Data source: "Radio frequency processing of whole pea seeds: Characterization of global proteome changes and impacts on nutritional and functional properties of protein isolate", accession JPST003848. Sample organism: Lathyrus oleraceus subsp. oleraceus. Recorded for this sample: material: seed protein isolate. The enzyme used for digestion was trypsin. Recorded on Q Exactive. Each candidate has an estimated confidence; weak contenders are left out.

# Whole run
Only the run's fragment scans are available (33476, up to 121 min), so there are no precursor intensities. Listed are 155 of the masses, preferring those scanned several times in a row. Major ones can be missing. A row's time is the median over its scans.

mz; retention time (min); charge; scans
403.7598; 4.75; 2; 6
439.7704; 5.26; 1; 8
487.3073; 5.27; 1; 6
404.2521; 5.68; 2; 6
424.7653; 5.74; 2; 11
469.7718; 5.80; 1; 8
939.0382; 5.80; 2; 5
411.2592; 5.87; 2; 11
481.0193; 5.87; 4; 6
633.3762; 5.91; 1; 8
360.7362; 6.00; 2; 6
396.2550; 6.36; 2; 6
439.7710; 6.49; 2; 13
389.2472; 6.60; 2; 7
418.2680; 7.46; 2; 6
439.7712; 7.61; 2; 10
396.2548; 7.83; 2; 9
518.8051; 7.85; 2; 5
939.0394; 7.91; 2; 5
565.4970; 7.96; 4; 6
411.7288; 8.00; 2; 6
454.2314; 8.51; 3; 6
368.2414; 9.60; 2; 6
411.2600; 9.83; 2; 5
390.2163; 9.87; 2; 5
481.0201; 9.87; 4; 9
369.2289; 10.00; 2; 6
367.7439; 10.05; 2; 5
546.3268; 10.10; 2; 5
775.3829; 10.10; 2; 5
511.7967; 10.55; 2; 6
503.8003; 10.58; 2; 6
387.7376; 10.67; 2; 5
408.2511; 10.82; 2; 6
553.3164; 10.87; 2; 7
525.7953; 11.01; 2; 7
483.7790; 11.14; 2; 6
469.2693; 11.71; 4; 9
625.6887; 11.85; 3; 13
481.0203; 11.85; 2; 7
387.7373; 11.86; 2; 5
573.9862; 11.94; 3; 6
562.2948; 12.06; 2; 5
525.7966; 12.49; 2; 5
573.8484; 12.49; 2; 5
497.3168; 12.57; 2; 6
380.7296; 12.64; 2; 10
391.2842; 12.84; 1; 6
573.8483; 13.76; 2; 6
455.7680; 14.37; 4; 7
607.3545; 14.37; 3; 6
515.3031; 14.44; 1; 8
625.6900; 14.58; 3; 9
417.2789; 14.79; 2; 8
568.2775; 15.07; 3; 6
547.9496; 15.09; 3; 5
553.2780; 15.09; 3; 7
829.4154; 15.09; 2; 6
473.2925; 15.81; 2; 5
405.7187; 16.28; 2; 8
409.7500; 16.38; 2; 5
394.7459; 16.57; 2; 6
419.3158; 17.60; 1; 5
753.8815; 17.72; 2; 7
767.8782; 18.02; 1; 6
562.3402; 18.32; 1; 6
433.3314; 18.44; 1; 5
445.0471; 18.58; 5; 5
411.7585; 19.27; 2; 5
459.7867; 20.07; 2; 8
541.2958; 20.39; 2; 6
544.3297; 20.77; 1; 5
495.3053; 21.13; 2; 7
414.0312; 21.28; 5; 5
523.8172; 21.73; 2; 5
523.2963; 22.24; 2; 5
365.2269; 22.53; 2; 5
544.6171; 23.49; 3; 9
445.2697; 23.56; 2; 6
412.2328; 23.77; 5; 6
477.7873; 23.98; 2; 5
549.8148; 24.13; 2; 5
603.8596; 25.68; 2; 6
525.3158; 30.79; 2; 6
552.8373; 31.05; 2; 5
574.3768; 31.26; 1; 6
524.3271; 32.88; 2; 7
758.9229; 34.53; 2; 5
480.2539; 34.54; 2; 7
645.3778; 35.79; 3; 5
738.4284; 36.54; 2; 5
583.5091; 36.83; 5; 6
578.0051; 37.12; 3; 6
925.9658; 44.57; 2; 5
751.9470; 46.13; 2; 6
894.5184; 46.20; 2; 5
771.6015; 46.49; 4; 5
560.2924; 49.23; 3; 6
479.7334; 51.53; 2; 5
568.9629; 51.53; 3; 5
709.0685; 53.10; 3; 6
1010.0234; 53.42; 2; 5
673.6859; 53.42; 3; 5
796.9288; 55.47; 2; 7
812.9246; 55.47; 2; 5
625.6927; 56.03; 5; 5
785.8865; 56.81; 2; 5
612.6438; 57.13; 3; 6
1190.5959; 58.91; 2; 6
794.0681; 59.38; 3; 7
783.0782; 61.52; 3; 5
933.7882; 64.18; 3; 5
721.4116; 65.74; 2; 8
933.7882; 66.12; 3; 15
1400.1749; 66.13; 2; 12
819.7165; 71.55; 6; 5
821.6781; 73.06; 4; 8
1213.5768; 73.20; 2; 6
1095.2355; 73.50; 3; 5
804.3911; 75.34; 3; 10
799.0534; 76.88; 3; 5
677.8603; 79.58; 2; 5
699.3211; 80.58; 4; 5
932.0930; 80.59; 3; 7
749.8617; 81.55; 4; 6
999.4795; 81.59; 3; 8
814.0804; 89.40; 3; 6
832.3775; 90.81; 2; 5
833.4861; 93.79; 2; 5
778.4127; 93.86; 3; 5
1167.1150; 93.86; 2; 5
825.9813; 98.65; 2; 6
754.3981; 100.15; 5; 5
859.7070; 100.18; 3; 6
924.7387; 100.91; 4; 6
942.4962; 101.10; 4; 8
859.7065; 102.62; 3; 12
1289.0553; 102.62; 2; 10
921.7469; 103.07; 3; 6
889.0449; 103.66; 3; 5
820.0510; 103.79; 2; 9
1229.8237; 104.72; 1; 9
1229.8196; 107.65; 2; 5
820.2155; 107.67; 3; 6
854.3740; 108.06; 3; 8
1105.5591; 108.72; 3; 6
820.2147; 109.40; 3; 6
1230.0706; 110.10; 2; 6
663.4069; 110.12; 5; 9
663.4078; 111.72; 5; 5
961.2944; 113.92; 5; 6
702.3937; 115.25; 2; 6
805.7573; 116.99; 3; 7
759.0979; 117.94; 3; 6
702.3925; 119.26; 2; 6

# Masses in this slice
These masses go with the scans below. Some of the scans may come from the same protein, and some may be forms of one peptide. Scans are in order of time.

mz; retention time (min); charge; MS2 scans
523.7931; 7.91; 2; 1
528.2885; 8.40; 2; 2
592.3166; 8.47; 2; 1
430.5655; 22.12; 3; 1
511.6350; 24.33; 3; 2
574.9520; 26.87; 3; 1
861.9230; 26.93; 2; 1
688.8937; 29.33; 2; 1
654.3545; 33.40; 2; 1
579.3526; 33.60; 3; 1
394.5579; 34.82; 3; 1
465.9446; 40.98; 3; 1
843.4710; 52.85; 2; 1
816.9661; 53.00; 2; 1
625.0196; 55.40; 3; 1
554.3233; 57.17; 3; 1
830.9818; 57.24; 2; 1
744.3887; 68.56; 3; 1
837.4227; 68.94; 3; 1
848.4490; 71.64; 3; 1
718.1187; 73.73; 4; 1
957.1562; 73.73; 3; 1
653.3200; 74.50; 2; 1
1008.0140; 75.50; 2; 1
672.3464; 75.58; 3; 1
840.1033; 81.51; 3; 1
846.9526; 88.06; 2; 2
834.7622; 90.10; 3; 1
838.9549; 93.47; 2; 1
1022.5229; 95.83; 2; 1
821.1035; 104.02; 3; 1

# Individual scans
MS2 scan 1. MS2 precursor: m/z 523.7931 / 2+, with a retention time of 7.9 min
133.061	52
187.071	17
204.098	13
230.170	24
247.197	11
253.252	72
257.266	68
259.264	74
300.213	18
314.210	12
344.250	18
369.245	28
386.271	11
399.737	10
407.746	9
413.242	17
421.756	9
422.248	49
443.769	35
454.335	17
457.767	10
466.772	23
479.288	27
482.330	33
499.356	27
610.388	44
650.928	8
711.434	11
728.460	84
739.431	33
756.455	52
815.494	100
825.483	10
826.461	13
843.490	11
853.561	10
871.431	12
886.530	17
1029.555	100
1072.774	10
Annotation:
mz,ion
133.061,y1
187.071,y2-NH3
204.098,y2
230.170,intact tag
386.271,b1
413.242,b5-H2O^2
422.248,b5^2
457.767,b6^2
482.330,b2-NH3
499.356,b2
610.388,b3-NH3
728.460,a4
739.431,b4-NH3
756.455,b4
815.494,a5
825.483,b5-H2O
826.461,b5-NH3
843.490,b5
Rank 1: [TMT6plex]-RLQESAN
Confidence: 0.99
From: Low-temperature-induced 65 kDa protein (KIW84_012911, A0A9D5BIT4)

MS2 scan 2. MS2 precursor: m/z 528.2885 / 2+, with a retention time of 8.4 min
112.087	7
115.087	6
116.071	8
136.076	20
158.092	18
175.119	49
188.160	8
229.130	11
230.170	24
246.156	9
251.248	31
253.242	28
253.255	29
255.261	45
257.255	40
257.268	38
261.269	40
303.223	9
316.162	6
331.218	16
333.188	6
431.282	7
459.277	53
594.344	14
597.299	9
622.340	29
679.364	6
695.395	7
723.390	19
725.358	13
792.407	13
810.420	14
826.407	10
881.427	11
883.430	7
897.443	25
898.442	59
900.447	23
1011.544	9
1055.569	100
Annotation:
mz,ion
112.087,R-NH3 immonium
136.076,Y immonium
158.092,y1-NH3
175.119,y1
229.130,y2-NH3
230.170,intact tag
246.156,y2
303.223,a1
316.162,y3-NH3
331.218,b1
333.188,y3
431.282,a2
459.277,b2
594.344,a3
597.299,y5
622.340,b3
695.395,a4
723.390,b4
725.358,y6
792.407,b5-H2O
810.420,b5
1055.569,parent
Rank 1: [TMT6plex]-TQYTSAR
Confidence: 0.99
From: Low-temperature-induced 65 kDa protein (KIW84_012911, A0A9D5BIT4)

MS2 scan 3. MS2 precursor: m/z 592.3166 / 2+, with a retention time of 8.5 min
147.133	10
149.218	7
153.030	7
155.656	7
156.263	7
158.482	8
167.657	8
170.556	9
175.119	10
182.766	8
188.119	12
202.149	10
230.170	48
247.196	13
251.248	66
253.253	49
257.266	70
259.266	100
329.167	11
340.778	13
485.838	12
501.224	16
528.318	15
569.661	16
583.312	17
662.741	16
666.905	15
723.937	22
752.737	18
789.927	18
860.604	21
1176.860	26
Annotation: no assignments
Rank 1: no reliable match

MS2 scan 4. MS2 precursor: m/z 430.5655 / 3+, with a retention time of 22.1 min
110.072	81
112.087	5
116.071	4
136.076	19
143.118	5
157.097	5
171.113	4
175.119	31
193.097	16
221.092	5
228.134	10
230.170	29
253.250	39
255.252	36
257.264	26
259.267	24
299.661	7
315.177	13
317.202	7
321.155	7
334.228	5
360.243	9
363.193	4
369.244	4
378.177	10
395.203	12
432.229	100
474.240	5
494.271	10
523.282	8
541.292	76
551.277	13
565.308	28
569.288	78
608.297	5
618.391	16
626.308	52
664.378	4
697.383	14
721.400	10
Annotation:
mz,ion
110.072,H immonium
112.087,R-NH3 immonium
136.076,Y immonium
143.118,internal-VA-CO
157.097,internal-GV
171.113,internal-VA
175.119,y1
193.097,internal-GY-CO
221.092,internal-GY
228.134,internal-GVA
230.170,intact tag
317.202,b1
321.155,y2-NH3
363.193,b5^2
378.177,y3-NH3
395.203,y3
432.229,b2
494.271,y4
541.292,a3
551.277,b3-H2O
565.308,y5
569.288,b3
608.297,b4-H2O
626.308,b4
664.378,y6
721.400,y7
Rank 1: [TMT6plex]-SDHGVAVGYR
Confidence: 0.99
From: PB1 domain-containing protein (KIW84_066001, A0A9D5A842)

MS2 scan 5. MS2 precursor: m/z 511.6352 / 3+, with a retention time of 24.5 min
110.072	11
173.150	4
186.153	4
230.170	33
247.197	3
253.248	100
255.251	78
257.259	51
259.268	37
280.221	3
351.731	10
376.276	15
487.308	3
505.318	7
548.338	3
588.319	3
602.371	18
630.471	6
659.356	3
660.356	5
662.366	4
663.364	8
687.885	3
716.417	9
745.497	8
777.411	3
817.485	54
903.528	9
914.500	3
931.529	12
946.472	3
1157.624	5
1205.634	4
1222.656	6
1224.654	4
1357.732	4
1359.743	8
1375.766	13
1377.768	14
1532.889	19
Annotation:
mz,ion
230.170,intact tag
351.731,b2^2
376.276,y1
487.308,y2-H2O
505.318,y2
602.371,y3
716.417,y4
817.485,b3
903.528,a4
914.500,b4-NH3
931.529,b4
946.472,y6
1157.624,b6
1532.889,parent
Rank 1: [TMT6plex]-K[TMT6plex]DDNPEK[TMT6plex]
Confidence: 0.99
From: lactoylglutathione lyase (KIW84_040171, A0A9D5AMM0)

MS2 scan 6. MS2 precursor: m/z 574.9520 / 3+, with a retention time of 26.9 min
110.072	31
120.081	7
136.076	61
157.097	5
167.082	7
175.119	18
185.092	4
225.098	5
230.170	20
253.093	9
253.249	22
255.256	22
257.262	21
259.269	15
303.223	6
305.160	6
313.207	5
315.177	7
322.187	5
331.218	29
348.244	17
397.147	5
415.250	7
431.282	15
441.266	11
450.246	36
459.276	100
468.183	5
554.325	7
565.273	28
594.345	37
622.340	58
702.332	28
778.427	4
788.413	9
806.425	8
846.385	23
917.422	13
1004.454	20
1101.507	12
Annotation:
mz,ion
110.072,H immonium
120.081,F immonium
136.076,Y immonium
157.097,internal-PS-CO
167.082,internal-PS-H2O
175.119,y1
185.092,internal-PS
225.098,internal-SH
230.170,intact tag
253.093,internal-HD
303.223,a1
305.160,y2-NH3
322.187,y2
331.218,b1
397.147,internal-GSHD
431.282,a2
441.266,b2-H2O
450.246,y3
459.276,b2
468.183,internal-SHDQ
565.273,y4
594.345,a3
622.340,b3
702.332,y5
778.427,a5
788.413,b5-H2O
806.425,b5
846.385,y7
917.422,y8
1004.454,y9
1101.507,y10
Rank 1: [TMT6plex]-TQYPSAGSHDQFR
Confidence: 0.99
From: Low-temperature-induced 65 kDa protein (KIW84_012911, A0A9D5BIT4)

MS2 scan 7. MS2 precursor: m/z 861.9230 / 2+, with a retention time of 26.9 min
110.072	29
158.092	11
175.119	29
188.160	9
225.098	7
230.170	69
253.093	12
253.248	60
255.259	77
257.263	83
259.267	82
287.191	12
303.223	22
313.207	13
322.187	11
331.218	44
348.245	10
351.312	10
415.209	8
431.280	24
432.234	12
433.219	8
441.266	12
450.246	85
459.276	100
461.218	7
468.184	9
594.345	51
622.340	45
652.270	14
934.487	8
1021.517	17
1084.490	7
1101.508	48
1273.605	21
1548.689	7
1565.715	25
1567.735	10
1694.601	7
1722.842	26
The same neutral mass as scan 6, in a different charge state and at about the same time. Shared peaks include that scan's b1, b2, b3, y1, y2, y3 and y10.
Annotation:
mz,ion
110.072,H immonium
158.092,y1-NH3
175.119,y1
225.098,internal-SH
230.170,intact tag
253.093,internal-HD
303.223,a1
322.187,y2
331.218,b1
431.280,a2
432.234,y3-H2O
433.219,y3-NH3
441.266,b2-H2O
450.246,y3
459.276,b2
468.184,internal-SHDQ
594.345,a3
622.340,b3
934.487,b7
1021.517,b8
1084.490,y10-NH3
1101.508,y10
1273.605,b10
1722.842,parent
Rank 1: [TMT6plex]-TQYPSAGSHDQFR
Confidence: 0.99
From: Low-temperature-induced 65 kDa protein (KIW84_012911, A0A9D5BIT4)

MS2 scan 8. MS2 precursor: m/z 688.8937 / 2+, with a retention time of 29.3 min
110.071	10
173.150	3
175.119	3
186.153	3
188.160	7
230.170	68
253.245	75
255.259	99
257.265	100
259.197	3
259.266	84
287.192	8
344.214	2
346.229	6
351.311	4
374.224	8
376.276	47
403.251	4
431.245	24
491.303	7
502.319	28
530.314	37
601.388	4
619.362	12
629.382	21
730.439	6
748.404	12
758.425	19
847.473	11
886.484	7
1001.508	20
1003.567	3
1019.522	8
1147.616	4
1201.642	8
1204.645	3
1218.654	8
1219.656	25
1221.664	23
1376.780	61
Annotation:
mz,ion
230.170,intact tag
259.197,a1
287.192,b1
346.229,a2
374.224,b2
376.276,y1
403.251,a3
431.245,b3
491.303,y2
502.319,a4
530.314,b4
601.388,a5
619.362,y3
629.382,b5
748.404,y4
758.425,b6
847.473,y5
886.484,b7
1001.508,b8
1003.567,y7
1376.780,parent
Rank 1: [TMT6plex]-GSGVVEQDK[TMT6plex]
Confidence: 0.99
From: Low-temperature-induced 65 kDa protein (KIW84_012911, A0A9D5BIT4)

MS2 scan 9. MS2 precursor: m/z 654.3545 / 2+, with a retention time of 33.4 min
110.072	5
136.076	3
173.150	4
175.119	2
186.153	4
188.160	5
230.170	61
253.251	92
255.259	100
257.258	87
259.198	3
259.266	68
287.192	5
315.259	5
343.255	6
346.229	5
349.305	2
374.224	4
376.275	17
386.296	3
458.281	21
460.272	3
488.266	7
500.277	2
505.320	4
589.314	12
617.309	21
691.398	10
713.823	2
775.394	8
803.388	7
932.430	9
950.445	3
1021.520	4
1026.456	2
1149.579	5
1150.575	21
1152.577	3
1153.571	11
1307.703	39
Annotation:
mz,ion
230.170,intact tag
259.198,a1
287.192,b1
346.229,a2
374.224,b2
376.275,y1
460.272,a3
488.266,b3
505.320,y2
589.314,a4
617.309,b4
691.398,y3
775.394,a5
803.388,b5
932.430,b6
1021.520,y6
1307.703,parent
Rank 1: [TMT6plex]-GSNEWEK[TMT6plex]
Confidence: 0.90
From: Formamidase (KIW84_042526, A0A9D4XB55)

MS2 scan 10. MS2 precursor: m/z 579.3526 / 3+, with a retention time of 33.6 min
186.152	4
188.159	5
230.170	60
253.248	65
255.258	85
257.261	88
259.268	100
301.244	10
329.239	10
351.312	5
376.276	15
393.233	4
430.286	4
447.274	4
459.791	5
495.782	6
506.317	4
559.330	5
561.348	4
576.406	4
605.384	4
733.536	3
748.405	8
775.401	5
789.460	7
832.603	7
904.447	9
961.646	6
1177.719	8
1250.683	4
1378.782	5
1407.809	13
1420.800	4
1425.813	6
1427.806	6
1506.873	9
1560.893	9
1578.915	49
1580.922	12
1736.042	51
Annotation:
mz,ion
230.170,intact tag
301.244,a1
329.239,b1
376.276,y1
430.286,b2
559.330,b3
733.536,y2
775.401,b5
832.603,y3
904.447,b6
961.646,y4
1177.719,y6
1407.809,y8
1736.042,parent
Rank 1: [TMT6plex]-VTESEEVK[TMT6plex]K[TMT6plex]
Confidence: 0.90
From: Low-temperature-induced 65 kDa protein (KIW84_012911, A0A9D5BIT4)

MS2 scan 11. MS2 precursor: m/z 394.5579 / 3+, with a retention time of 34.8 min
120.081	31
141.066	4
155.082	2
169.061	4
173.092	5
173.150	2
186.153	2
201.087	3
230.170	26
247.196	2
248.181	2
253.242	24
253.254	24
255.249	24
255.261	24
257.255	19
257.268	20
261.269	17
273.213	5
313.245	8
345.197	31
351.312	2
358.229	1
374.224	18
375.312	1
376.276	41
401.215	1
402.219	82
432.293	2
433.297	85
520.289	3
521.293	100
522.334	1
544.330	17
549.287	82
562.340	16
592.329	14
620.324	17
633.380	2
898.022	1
Annotation:
mz,ion
120.081,F immonium
173.092,internal-AE-CO
201.087,internal-AE
230.170,intact tag
345.197,b1
374.224,a2
376.276,y1
402.219,b2
433.297,y2
521.293,a3
544.330,y3-H2O
549.287,b3
562.340,y3
592.329,a4
620.324,b4
633.380,y4
Rank 1: [TMT6plex]-DGFAEGK[TMT6plex]
Confidence: 0.99
From: Eukaryotic translation initiation factor 5A (KIW84_055598, A0A9D4WW44)

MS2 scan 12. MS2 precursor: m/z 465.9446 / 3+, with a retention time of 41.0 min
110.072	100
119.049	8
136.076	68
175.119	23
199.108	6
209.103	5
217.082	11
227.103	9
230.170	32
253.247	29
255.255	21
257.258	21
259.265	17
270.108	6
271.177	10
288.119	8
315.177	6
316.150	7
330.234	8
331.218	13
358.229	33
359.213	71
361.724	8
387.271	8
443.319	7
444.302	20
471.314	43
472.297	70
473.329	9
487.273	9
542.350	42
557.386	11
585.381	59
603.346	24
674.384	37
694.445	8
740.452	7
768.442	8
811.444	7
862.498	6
Annotation:
mz,ion
110.072,H immonium
175.119,y1
209.103,internal-HA
217.082,internal-SE
230.170,intact tag
270.108,internal-ASE-H2O
271.177,y2-NH3
288.119,internal-ASE
316.150,internal-SEV
331.218,a1
359.213,b1
361.724,b4^2
387.271,y3
444.302,a2
472.297,b2
557.386,a3
585.381,b3
603.346,y5
674.384,y6
811.444,y7
862.498,b6-H2O
Rank 1: [TMT6plex]-EILHASEVIR
Confidence: 0.99
From: Uncharacterized protein (KIW84_053655, A0A9D5AJ26)

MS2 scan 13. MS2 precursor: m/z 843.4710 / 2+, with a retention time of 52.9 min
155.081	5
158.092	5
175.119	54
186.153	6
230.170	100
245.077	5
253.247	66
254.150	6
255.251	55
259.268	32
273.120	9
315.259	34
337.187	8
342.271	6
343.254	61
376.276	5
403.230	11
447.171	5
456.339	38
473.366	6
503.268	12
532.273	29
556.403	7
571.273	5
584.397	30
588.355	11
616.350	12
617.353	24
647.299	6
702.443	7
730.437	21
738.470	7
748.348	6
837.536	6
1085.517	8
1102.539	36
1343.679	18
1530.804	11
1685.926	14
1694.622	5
Annotation:
mz,ion
155.081,internal-PG
158.092,y1-NH3
175.119,y1
230.170,intact tag
245.077,internal-DE
254.150,internal-PGV
273.120,y2-NH3
315.259,a1
343.254,b1
403.230,y3
447.171,internal-TTDE
456.339,b2
532.273,y4
556.403,a3
571.273,internal-PGVTTD
584.397,b3
647.299,y5
738.470,b5
748.348,y6
837.536,b6
1085.517,y10-NH3
1102.539,y10
1343.679,y12
1685.926,parent
Rank 1: [TMT6plex]-IIQPGVTTDEIDR
Confidence: 0.99
From: Methionine aminopeptidase (KIW84_076421, A0A9D4ZZE9)

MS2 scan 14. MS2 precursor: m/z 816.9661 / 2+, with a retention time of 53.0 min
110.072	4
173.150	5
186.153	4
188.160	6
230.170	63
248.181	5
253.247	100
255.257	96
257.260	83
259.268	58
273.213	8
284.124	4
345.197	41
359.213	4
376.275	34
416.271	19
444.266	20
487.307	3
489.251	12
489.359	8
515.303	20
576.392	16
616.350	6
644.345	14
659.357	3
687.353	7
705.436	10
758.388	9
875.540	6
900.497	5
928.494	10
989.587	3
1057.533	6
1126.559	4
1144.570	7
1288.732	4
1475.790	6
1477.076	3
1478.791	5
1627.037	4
Annotation:
mz,ion
230.170,intact tag
345.197,b1
376.275,y1
416.271,a2
444.266,b2
487.307,a3
489.359,y2
515.303,b3
576.392,y3
616.350,a4
644.345,b4
705.436,y4
758.388,b5
875.540,y6
900.497,a7
928.494,b7
989.587,y7
1057.533,b8
1126.559,b9-H2O
1144.570,b9
1288.732,y10
Rank 1: [TMT6plex]-DVAENGLQ[Deamidated]SLK[TMT6plex]
Confidence: 0.99
From: Formamidase (KIW84_042526, A0A9D4XB55)

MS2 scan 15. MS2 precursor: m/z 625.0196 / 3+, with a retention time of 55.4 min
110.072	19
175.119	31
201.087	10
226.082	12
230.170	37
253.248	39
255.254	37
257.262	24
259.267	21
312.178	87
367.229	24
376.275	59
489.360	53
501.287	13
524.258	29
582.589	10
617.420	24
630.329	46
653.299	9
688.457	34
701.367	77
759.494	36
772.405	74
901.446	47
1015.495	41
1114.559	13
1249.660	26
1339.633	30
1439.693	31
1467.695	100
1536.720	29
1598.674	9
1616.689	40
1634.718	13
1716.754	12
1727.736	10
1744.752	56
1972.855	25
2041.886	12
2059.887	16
Annotation:
mz,ion
230.170,intact tag
376.275,y1
489.360,y2
501.287,b3
617.420,y3
630.329,b4
688.457,y4
701.367,b5
759.494,y5
772.405,b6
901.446,b7
1015.495,b8
1114.559,b9
Rank 1: [TMT6plex]-AEAEAAENVAAQLK[TMT6plex]
Confidence: 0.99
From: methionine--tRNA ligase (KIW84_073848, A0A9D4ZZL0)

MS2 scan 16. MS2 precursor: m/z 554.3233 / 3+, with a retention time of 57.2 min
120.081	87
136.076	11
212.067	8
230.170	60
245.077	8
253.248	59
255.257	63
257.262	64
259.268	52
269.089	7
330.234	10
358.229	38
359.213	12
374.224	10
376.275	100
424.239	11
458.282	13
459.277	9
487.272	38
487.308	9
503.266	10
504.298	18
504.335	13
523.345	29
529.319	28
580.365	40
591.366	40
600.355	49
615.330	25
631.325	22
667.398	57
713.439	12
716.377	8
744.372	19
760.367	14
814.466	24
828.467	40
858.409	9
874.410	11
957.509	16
Annotation:
mz,ion
230.170,intact tag
359.213,b1
376.275,y1
458.282,b2
487.308,y2-NH3
504.335,y2
529.319,b3
591.366,y3
600.355,b4
713.439,b5
828.467,b6
957.509,b7
Rank 1: [TMT6plex]-EVAALDELSQK[TMT6plex]
Confidence: 0.99
From: Proton pump-interactor 1 (KIW84_056801, A0A9D4WZB2)

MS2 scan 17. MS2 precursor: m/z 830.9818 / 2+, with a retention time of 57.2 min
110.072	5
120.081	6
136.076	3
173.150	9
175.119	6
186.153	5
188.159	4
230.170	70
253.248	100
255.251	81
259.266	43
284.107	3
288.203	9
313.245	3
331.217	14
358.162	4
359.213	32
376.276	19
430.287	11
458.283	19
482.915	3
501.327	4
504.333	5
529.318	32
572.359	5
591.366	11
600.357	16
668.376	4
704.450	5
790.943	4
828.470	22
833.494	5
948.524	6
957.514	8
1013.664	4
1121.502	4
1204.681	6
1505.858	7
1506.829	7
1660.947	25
The same neutral mass as scan 16, at another charge and at about the same time. Recurring here: that scan's b2, b3, b4, b6, b7, y1, y2 and y3.
Annotation:
mz,ion
230.170,intact tag
331.217,a1
358.162,internal-LDE
359.213,b1
376.276,y1
430.287,a2
458.283,b2
501.327,a3
504.333,y2
529.318,b3
572.359,a4
591.366,y3
600.357,b4
704.450,y4
828.470,b6
833.494,y5
948.524,y6
957.514,b7
1660.947,parent
Rank 1: [TMT6plex]-EVAALDELSQK[TMT6plex]
Confidence: 0.99
From: Proton pump-interactor 1 (KIW84_056801, A0A9D4WZB2)

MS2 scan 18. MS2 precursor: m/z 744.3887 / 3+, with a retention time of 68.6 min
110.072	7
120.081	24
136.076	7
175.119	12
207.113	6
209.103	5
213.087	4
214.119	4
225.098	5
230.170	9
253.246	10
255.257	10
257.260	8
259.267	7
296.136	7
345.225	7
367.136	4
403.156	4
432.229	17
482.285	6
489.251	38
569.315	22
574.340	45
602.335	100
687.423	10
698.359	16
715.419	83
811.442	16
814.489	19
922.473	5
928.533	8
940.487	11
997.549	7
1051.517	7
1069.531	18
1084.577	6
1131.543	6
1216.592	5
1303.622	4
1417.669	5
Annotation:
mz,ion
110.072,H immonium
120.081,F immonium
175.119,y1
209.103,internal-HA
214.119,internal-VN
225.098,internal-SH
230.170,intact tag
296.136,internal-SHA
345.225,y3
432.229,b2
482.285,y4
489.251,b3
569.315,y5
574.340,a4
602.335,b4
687.423,a5
698.359,y6
715.419,b5
811.442,y7
814.489,b6
922.473,y8-H2O
928.533,b7
940.487,y8
997.549,b8-H2O
1051.517,y9-H2O
1069.531,y9
1216.592,y10
1303.622,y11
1417.669,y12
Rank 1: [TMT6plex]-SDGIIVNSFEELESHAVR
Confidence: 0.99
From: Glycosyltransferase (KIW84_020489, A0A9D4Y574)

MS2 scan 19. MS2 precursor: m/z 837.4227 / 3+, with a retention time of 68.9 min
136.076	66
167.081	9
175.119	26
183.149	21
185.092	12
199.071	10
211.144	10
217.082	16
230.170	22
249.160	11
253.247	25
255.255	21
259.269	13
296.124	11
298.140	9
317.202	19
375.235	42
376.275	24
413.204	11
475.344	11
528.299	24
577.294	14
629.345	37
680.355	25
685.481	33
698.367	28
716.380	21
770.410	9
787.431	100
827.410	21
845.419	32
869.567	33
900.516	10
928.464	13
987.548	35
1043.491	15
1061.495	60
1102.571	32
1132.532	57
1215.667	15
Annotation:
mz,ion
136.076,Y immonium
175.119,y1
183.149,internal-LP-CO
199.071,internal-SE-H2O
211.144,internal-LP
217.082,internal-SE
230.170,intact tag
317.202,b1
375.235,y3
413.204,internal-DSLP
528.299,b3
577.294,y5
629.345,b4
698.367,b5-H2O
716.380,b5
770.410,y7-NH3
787.431,y7
827.410,b6-H2O
845.419,b6
900.516,y8
928.464,b7-H2O
987.548,y9
1043.491,b8-H2O
1061.495,b8
1102.571,y10
1132.532,b9
1215.667,y11
Rank 1: [TMT6plex]-SPNTSETDAYIDSLPISDSLR
Confidence: 0.99
From: Glycosyltransferase (KIW84_020489, A0A9D4Y574)

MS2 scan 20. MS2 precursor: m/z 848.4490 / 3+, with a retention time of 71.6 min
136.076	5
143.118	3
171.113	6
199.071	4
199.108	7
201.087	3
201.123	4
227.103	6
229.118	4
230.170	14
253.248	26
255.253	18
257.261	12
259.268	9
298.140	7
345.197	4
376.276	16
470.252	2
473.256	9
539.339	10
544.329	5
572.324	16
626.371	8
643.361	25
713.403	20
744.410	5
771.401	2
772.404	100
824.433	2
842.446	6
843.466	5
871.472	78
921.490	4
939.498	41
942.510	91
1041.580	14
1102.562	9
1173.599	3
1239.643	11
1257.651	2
Annotation:
mz,ion
136.076,Y immonium
143.118,internal-VA-CO
171.113,internal-VA
199.108,internal-PE-CO
201.087,internal-AE
201.123,internal-SL
227.103,internal-PE
229.118,internal-EV
230.170,intact tag
345.197,b1
376.276,y1
470.252,y6^2
473.256,b2
539.339,y2
544.329,a3
572.324,b3
626.371,y3
643.361,b4
713.403,y4
744.410,a5
772.404,b5
824.433,y5-H2O
842.446,y5
871.472,b6
921.490,y6-H2O
939.498,y6
942.510,b7
1041.580,b8
1102.562,y7
1173.599,y8
1239.643,b10-H2O
1257.651,b10
Rank 1: [TMT6plex]-DQVAEVAVESLAYPESSYK[TMT6plex]
Confidence: 0.99
From: NAD(P)-binding domain-containing protein (KIW84_041239, A0A9D4X7J3)

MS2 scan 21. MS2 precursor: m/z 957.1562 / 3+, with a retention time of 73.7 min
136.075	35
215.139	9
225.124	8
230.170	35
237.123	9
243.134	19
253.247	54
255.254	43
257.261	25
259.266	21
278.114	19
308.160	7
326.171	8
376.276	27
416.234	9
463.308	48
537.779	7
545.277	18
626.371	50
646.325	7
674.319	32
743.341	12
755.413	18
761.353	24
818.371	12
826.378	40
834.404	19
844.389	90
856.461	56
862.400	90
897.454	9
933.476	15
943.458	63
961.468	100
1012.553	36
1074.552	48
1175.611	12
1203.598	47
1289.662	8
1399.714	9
Annotation:
mz,ion
136.075,Y immonium
215.139,internal-LT
225.124,internal-LE-H2O
230.170,intact tag
243.134,internal-LE
278.114,internal-YN
376.276,y1
416.234,b2
463.308,y2
545.277,b3
626.371,y3
646.325,a4
674.319,b4
743.341,b5-H2O
755.413,y4
761.353,b5
834.404,a6
844.389,b6-H2O
856.461,y5
862.400,b6
933.476,a7
943.458,b7-H2O
961.468,b7
1012.553,y7
1074.552,b8
1175.611,y8
1203.598,b9
1289.662,y9
1399.714,b11-H2O
Rank 1: [TMT6plex]-GEEESTVLELTYNYGVTEYSK[TMT6plex]
Confidence: 0.99
From: lactoylglutathione lyase (KIW84_040171, A0A9D5AMM0)

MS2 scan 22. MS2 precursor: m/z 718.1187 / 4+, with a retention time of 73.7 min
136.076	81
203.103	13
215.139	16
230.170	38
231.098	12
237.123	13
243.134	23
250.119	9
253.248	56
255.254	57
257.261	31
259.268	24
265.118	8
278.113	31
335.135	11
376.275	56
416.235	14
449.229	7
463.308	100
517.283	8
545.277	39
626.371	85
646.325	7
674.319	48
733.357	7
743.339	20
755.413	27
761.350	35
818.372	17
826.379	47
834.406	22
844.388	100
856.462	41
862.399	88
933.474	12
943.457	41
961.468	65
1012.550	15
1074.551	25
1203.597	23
The same neutral mass as scan 21, in a different charge state and at about the same time. Recurring here: that scan's b8, b9, y1, y2, y3, y4, y5 and y7.
Annotation:
mz,ion
136.076,Y immonium
203.103,internal-TE-CO
215.139,internal-LT
230.170,intact tag
231.098,internal-TE
237.123,internal-TY-CO
243.134,internal-LE
250.119,internal-YN-CO
265.118,internal-TY
278.113,internal-YN
335.135,internal-NYG
376.275,y1
416.235,b2
463.308,y2
517.283,a3
545.277,b3
626.371,y3
646.325,a4
674.319,b4
733.357,a5
743.339,b5-H2O
755.413,y4
761.350,b5
834.406,a6
844.388,b6-H2O
856.462,y5
862.399,b6
933.474,a7
943.457,b7-H2O
961.468,b7
1012.550,y7
1074.551,b8
1203.597,b9
Rank 1: [TMT6plex]-GEEESTVLELTYNYGVTEYSK[TMT6plex]
Confidence: 0.99
From: lactoylglutathione lyase (KIW84_040171, A0A9D5AMM0)

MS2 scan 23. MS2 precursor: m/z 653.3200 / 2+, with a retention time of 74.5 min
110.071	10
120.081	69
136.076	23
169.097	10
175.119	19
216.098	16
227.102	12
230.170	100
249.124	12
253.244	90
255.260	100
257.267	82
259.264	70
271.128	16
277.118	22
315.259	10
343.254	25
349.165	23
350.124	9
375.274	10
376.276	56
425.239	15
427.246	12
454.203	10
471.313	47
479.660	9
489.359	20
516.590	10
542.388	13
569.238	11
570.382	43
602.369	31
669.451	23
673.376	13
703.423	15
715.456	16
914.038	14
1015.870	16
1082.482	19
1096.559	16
Annotation: no assignments
Rank 1: unassigned

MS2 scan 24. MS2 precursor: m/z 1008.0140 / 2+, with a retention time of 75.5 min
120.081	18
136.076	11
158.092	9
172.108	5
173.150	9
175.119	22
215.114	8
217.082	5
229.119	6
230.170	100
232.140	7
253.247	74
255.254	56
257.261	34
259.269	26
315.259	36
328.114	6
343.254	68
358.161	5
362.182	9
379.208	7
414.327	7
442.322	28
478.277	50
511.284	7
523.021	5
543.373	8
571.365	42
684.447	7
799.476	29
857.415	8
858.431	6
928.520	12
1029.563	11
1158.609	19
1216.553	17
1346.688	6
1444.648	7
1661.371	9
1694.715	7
Annotation:
mz,ion
120.081,F immonium
136.076,Y immonium
158.092,y1-NH3
175.119,y1
215.114,y2-NH3
217.082,internal-TD
229.119,internal-VE
230.170,intact tag
232.140,y2
315.259,a1
343.254,b1
358.161,internal-ELD
362.182,y3-NH3
379.208,y3
414.327,a2
442.322,b2
478.277,y4
543.373,a3
571.365,b3
684.447,b4
799.476,b5
857.415,y7
928.520,b6
1029.563,b7
1158.609,b8
1216.553,y10
1444.648,y12
Rank 1: [TMT6plex]-LVELDETEYTDVFGR
Confidence: 0.99
From: Uncharacterized protein (KIW84_053655, A0A9D5AJ26)

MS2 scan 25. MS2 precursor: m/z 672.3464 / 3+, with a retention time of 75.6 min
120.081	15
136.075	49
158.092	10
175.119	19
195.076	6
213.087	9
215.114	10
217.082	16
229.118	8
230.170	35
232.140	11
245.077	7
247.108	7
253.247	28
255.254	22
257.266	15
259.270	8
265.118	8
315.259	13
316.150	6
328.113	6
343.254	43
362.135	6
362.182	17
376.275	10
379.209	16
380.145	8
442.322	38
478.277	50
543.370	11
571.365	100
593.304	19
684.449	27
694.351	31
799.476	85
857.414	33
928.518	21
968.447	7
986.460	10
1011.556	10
The same neutral mass as scan 24, in a different charge state and at about the same time. Shared peaks include that scan's b4, b5, b6, y1, y2, y3, y4 and y7.
Annotation:
mz,ion
120.081,F immonium
136.075,Y immonium
158.092,y1-NH3
175.119,y1
215.114,y2-NH3
217.082,internal-TD
229.118,internal-VE
230.170,intact tag
232.140,y2
245.077,internal-DE
247.108,internal-YT-H2O
265.118,internal-YT
315.259,a1
316.150,internal-TDV
343.254,b1
362.135,internal-YTD-H2O
362.182,y3-NH3
379.209,y3
380.145,internal-YTD
442.322,b2
478.277,y4
543.370,a3
571.365,b3
593.304,y5
684.449,b4
694.351,y6
799.476,b5
857.414,y7
928.518,b6
968.447,y8-H2O
986.460,y8
1011.556,b7-H2O
Rank 1: [TMT6plex]-LVELDETEYTDVFGR
Confidence: 0.99
From: Uncharacterized protein (KIW84_053655, A0A9D5AJ26)

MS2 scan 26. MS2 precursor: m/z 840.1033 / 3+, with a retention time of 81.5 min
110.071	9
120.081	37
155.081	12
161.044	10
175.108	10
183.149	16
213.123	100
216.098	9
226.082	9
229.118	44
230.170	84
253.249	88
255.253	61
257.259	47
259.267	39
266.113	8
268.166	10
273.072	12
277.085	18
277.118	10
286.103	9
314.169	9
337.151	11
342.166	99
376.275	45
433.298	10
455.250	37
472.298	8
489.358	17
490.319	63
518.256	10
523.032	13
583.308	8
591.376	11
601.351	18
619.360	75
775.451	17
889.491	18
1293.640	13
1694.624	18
Annotation:
mz,ion
120.081,F immonium
155.081,internal-GP
213.123,b2
229.118,internal-VE
230.170,intact tag
268.166,internal-GPI
277.085,internal-EM[Oxidation]
277.118,internal-FE
314.169,a3
342.166,b3
376.275,y1
433.298,y2
455.250,b4
490.319,y3
583.308,b6
601.351,y4-H2O
619.360,y4
775.451,y6
889.491,y7
Rank 1: [Acetyl]-AVEIAGFEM[Oxidation]VQGPIENGVEGGK[TMT6plex]
Confidence: 0.90
From: Proton pump-interactor 1 (KIW84_056801, A0A9D4WZB2)

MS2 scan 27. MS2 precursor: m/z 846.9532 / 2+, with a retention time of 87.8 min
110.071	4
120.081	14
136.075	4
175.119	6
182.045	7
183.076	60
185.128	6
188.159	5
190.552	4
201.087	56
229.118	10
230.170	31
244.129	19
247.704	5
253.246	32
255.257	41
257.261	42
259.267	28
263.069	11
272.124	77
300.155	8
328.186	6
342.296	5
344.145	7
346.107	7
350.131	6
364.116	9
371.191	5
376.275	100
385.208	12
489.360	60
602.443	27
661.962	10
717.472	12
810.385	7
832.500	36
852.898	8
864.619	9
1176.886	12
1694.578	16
Annotation:
mz,ion
183.076,b2-H2O
185.128,internal-AL
201.087,b2
229.118,internal-LD
230.170,intact tag
244.129,a3
263.069,internal-DM[Oxidation]
272.124,b3
300.155,internal-ALD
344.145,internal-LDD
346.107,internal-DM[Oxidation]T-H2O
364.116,internal-DM[Oxidation]T
371.191,internal-AALD
376.275,y1
385.208,b4
489.360,y2
602.443,y3
717.472,y4
832.500,y5
Rank 1: [Acetyl]-SAALDM[Oxidation]TLDDIIK[TMT6plex]
Confidence: 0.99
From: THO complex subunit 4A (KIW84_075973, A0A9D4VV41)

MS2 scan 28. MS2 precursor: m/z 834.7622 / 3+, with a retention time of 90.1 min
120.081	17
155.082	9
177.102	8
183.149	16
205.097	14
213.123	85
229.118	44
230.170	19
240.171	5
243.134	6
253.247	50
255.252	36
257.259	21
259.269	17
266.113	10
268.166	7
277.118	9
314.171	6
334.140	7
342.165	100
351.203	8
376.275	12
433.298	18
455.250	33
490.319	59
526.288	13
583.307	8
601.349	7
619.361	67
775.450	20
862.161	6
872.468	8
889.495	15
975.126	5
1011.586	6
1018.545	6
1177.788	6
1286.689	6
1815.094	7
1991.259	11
Compared with scan 26, the neutral mass is about 16.02 Da lighter. Shared peaks include scan 26's b4, b6, y1, y2, y3, y4, y6 and y7.
Annotation:
mz,ion
120.081,F immonium
155.082,internal-GP
177.102,internal-GF-CO
205.097,internal-GF
213.123,b2
229.118,internal-VE
230.170,intact tag
243.134,internal-EI
268.166,internal-GPI
277.118,internal-FE
314.171,a3
334.140,internal-GFE
342.165,b3
351.203,y5-NH3^2
376.275,y1
433.298,y2
455.250,b4
490.319,y3
526.288,b5
583.307,b6
601.349,y4-H2O
619.361,y4
775.450,y6
872.468,y7-NH3
889.495,y7
1018.545,y8
Rank 1: [Acetyl]-AVEIAGFEMVQGPIENGVEGGK[TMT6plex]
Confidence: 0.99
From: Proton pump-interactor 1 (KIW84_056801, A0A9D4WZB2)

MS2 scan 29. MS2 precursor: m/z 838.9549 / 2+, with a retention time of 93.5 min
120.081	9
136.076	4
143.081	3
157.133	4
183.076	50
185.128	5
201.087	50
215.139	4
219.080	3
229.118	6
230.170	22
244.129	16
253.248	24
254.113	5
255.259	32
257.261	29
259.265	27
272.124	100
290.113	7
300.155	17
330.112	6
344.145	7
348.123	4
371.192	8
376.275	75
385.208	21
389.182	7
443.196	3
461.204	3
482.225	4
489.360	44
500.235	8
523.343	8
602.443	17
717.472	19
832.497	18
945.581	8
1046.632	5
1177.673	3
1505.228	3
Against scan 27, the neutral mass is about 16.00 Da lighter. The peaks in common include that scan's b2, b3, b4, y1, y2, y3, y4 and y5.
Annotation:
mz,ion
143.081,internal-AA
157.133,internal-AL-CO
183.076,b2-H2O
185.128,internal-AL
201.087,b2
215.139,internal-TL
229.118,internal-LD
230.170,intact tag
244.129,a3
254.113,b3-H2O
272.124,b3
300.155,internal-ALD
330.112,internal-DMT-H2O
344.145,internal-LDD
348.123,internal-DMT
371.192,internal-AALD
376.275,y1
385.208,b4
461.204,internal-LDMT
482.225,b5-H2O
489.360,y2
500.235,b5
602.443,y3
717.472,y4
832.497,y5
945.581,y6
1046.632,y7
1177.673,y8
Rank 1: [Acetyl]-SAALDMTLDDIIK[TMT6plex]
Confidence: 0.99
From: THO complex subunit 4A (KIW84_075973, A0A9D4VV41)

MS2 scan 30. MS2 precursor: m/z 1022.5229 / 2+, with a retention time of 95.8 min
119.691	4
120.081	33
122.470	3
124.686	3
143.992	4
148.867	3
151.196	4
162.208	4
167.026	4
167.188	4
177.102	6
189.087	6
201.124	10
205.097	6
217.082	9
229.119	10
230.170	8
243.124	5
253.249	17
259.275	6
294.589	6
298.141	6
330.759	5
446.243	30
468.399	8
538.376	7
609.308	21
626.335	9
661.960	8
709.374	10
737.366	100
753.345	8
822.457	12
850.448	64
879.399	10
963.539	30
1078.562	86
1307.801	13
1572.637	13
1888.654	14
Annotation:
mz,ion
120.081,F immonium
177.102,internal-GF-CO
189.087,internal-SE-CO
201.124,y2-H2O
205.097,internal-GF
217.082,internal-SE
229.119,internal-ID
230.170,intact tag
446.243,b2
609.308,b3
709.374,a4
737.366,b4
822.457,a5
850.448,b5
963.539,b6
1078.562,b7
Rank 1: [TMT6plex]-TDYQLIDISEDGFVSL
Confidence: 0.85
From: Eukaryotic translation initiation factor 5A (KIW84_055598, A0A9D4WW44)

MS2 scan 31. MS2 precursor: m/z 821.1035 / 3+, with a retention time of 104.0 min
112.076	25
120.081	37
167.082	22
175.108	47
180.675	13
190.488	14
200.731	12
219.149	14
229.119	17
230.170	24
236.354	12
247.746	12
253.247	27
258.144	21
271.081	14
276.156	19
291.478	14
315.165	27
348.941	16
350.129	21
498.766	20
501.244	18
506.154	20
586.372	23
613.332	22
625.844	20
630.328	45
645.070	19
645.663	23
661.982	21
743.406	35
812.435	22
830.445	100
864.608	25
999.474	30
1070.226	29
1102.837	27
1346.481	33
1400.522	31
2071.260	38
Annotation: no assignments
Rank 1: unidentified

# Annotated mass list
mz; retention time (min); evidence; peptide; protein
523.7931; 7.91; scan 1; [TMT6plex]-RLQESAN; Low-temperature-induced 65 kDa protein (A0A9D5BIT4)
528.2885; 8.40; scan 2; [TMT6plex]-TQYTSAR; Low-temperature-induced 65 kDa protein (A0A9D5BIT4)
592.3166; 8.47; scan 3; unknown; -
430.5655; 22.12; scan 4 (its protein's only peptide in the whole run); [TMT6plex]-SDHGVAVGYR; PB1 domain-containing protein (A0A9D5A842) (rests on one peptide)
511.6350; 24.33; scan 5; [TMT6plex]-K[TMT6plex]DDNPEK[TMT6plex]; lactoylglutathione lyase (A0A9D5AMM0)
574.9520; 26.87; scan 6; [TMT6plex]-TQYPSAGSHDQFR; Low-temperature-induced 65 kDa protein (A0A9D5BIT4)
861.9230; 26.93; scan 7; [TMT6plex]-TQYPSAGSHDQFR; Low-temperature-induced 65 kDa protein (A0A9D5BIT4)
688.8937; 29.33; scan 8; [TMT6plex]-GSGVVEQDK[TMT6plex]; Low-temperature-induced 65 kDa protein (A0A9D5BIT4)
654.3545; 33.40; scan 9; [TMT6plex]-GSNEWEK[TMT6plex]; Formamidase (A0A9D4XB55)
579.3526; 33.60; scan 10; [TMT6plex]-VTESEEVK[TMT6plex]K[TMT6plex]; Low-temperature-induced 65 kDa protein (A0A9D5BIT4)
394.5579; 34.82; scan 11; [TMT6plex]-DGFAEGK[TMT6plex]; Eukaryotic translation initiation factor 5A (A0A9D4WW44)
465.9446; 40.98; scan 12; [TMT6plex]-EILHASEVIR; Uncharacterized protein (A0A9D5AJ26)
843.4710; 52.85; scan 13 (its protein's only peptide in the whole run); [TMT6plex]-IIQPGVTTDEIDR; Methionine aminopeptidase (A0A9D4ZZE9) (rests on one peptide)
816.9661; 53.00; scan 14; [TMT6plex]-DVAENGLQ[Deamidated]SLK[TMT6plex]; Formamidase (A0A9D4XB55)
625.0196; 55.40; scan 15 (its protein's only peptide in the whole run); [TMT6plex]-AEAEAAENVAAQLK[TMT6plex]; methionine--tRNA ligase (A0A9D4ZZL0) (rests on one peptide)
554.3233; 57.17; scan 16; [TMT6plex]-EVAALDELSQK[TMT6plex]; Proton pump-interactor 1 (A0A9D4WZB2)
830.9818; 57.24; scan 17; [TMT6plex]-EVAALDELSQK[TMT6plex]; Proton pump-interactor 1 (A0A9D4WZB2)
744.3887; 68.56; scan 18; [TMT6plex]-SDGIIVNSFEELESHAVR; Glycosyltransferase (A0A9D4Y574)
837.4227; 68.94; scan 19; [TMT6plex]-SPNTSETDAYIDSLPISDSLR; Glycosyltransferase (A0A9D4Y574)
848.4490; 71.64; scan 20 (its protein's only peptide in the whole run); [TMT6plex]-DQVAEVAVESLAYPESSYK[TMT6plex]; NAD(P)-binding domain-containing protein (A0A9D4X7J3) (rests on one peptide)
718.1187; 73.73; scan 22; [TMT6plex]-GEEESTVLELTYNYGVTEYSK[TMT6plex]; lactoylglutathione lyase (A0A9D5AMM0)
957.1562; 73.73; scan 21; [TMT6plex]-GEEESTVLELTYNYGVTEYSK[TMT6plex]; lactoylglutathione lyase (A0A9D5AMM0)
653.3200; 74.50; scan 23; unknown; -
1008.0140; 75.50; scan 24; [TMT6plex]-LVELDETEYTDVFGR; Uncharacterized protein (A0A9D5AJ26)
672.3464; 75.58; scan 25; [TMT6plex]-LVELDETEYTDVFGR; Uncharacterized protein (A0A9D5AJ26)
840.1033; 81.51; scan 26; [Acetyl]-AVEIAGFEM[Oxidation]VQGPIENGVEGGK[TMT6plex]; Proton pump-interactor 1 (A0A9D4WZB2)
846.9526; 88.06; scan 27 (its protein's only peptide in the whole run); [Acetyl]-SAALDM[Oxidation]TLDDIIK[TMT6plex]; THO complex subunit 4A (A0A9D4VV41) (rests on one peptide)
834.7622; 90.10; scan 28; [Acetyl]-AVEIAGFEMVQGPIENGVEGGK[TMT6plex]; Proton pump-interactor 1 (A0A9D4WZB2)
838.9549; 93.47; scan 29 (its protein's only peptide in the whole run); [Acetyl]-SAALDMTLDDIIK[TMT6plex]; THO complex subunit 4A (A0A9D4VV41) (rests on one peptide)
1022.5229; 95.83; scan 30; [TMT6plex]-TDYQLIDISEDGFVSL; Eukaryotic translation initiation factor 5A (A0A9D4WW44)
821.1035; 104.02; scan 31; unknown; -

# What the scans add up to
- Scans 1, 2, 6, 7, 8 and 10: 5 peptides of Low-temperature-induced 65 kDa protein (KIW84_012911, A0A9D5BIT4). These scans cover residues 474-486, 534-540, 888-896, 977-985 and 1030-1036 of its 1036 residues.
- Scans 5, 21 and 22: 2 peptides of lactoylglutathione lyase (KIW84_040171, A0A9D5AMM0). These scans cover residues 175-181 and 192-212 of its 282 residues.
- Scans 9 and 14: 2 peptides of Formamidase (KIW84_042526, A0A9D4XB55). These scans cover residues 183-193 and 220-226 of its 452 residues.
- Scans 11 and 30: 2 peptides of Eukaryotic translation initiation factor 5A (KIW84_055598, A0A9D4WW44). These scans cover residues 89-104 and 129-135 of its 160 residues.
- Scans 12, 24 and 25: 2 peptides of Uncharacterized protein (KIW84_053655, A0A9D5AJ26). These scans cover residues 214-228 and 306-315 of its 330 residues.
- Scans 16, 17, 26 and 28: 2 peptides of Proton pump-interactor 1 (KIW84_056801, A0A9D4WZB2). These scans cover residues 2-23 and 330-340 of its 605 residues.
- Scans 18 and 19: 2 peptides of Glycosyltransferase (KIW84_020489, A0A9D4Y574). These scans cover residues 78-98 and 242-259 of its 513 residues.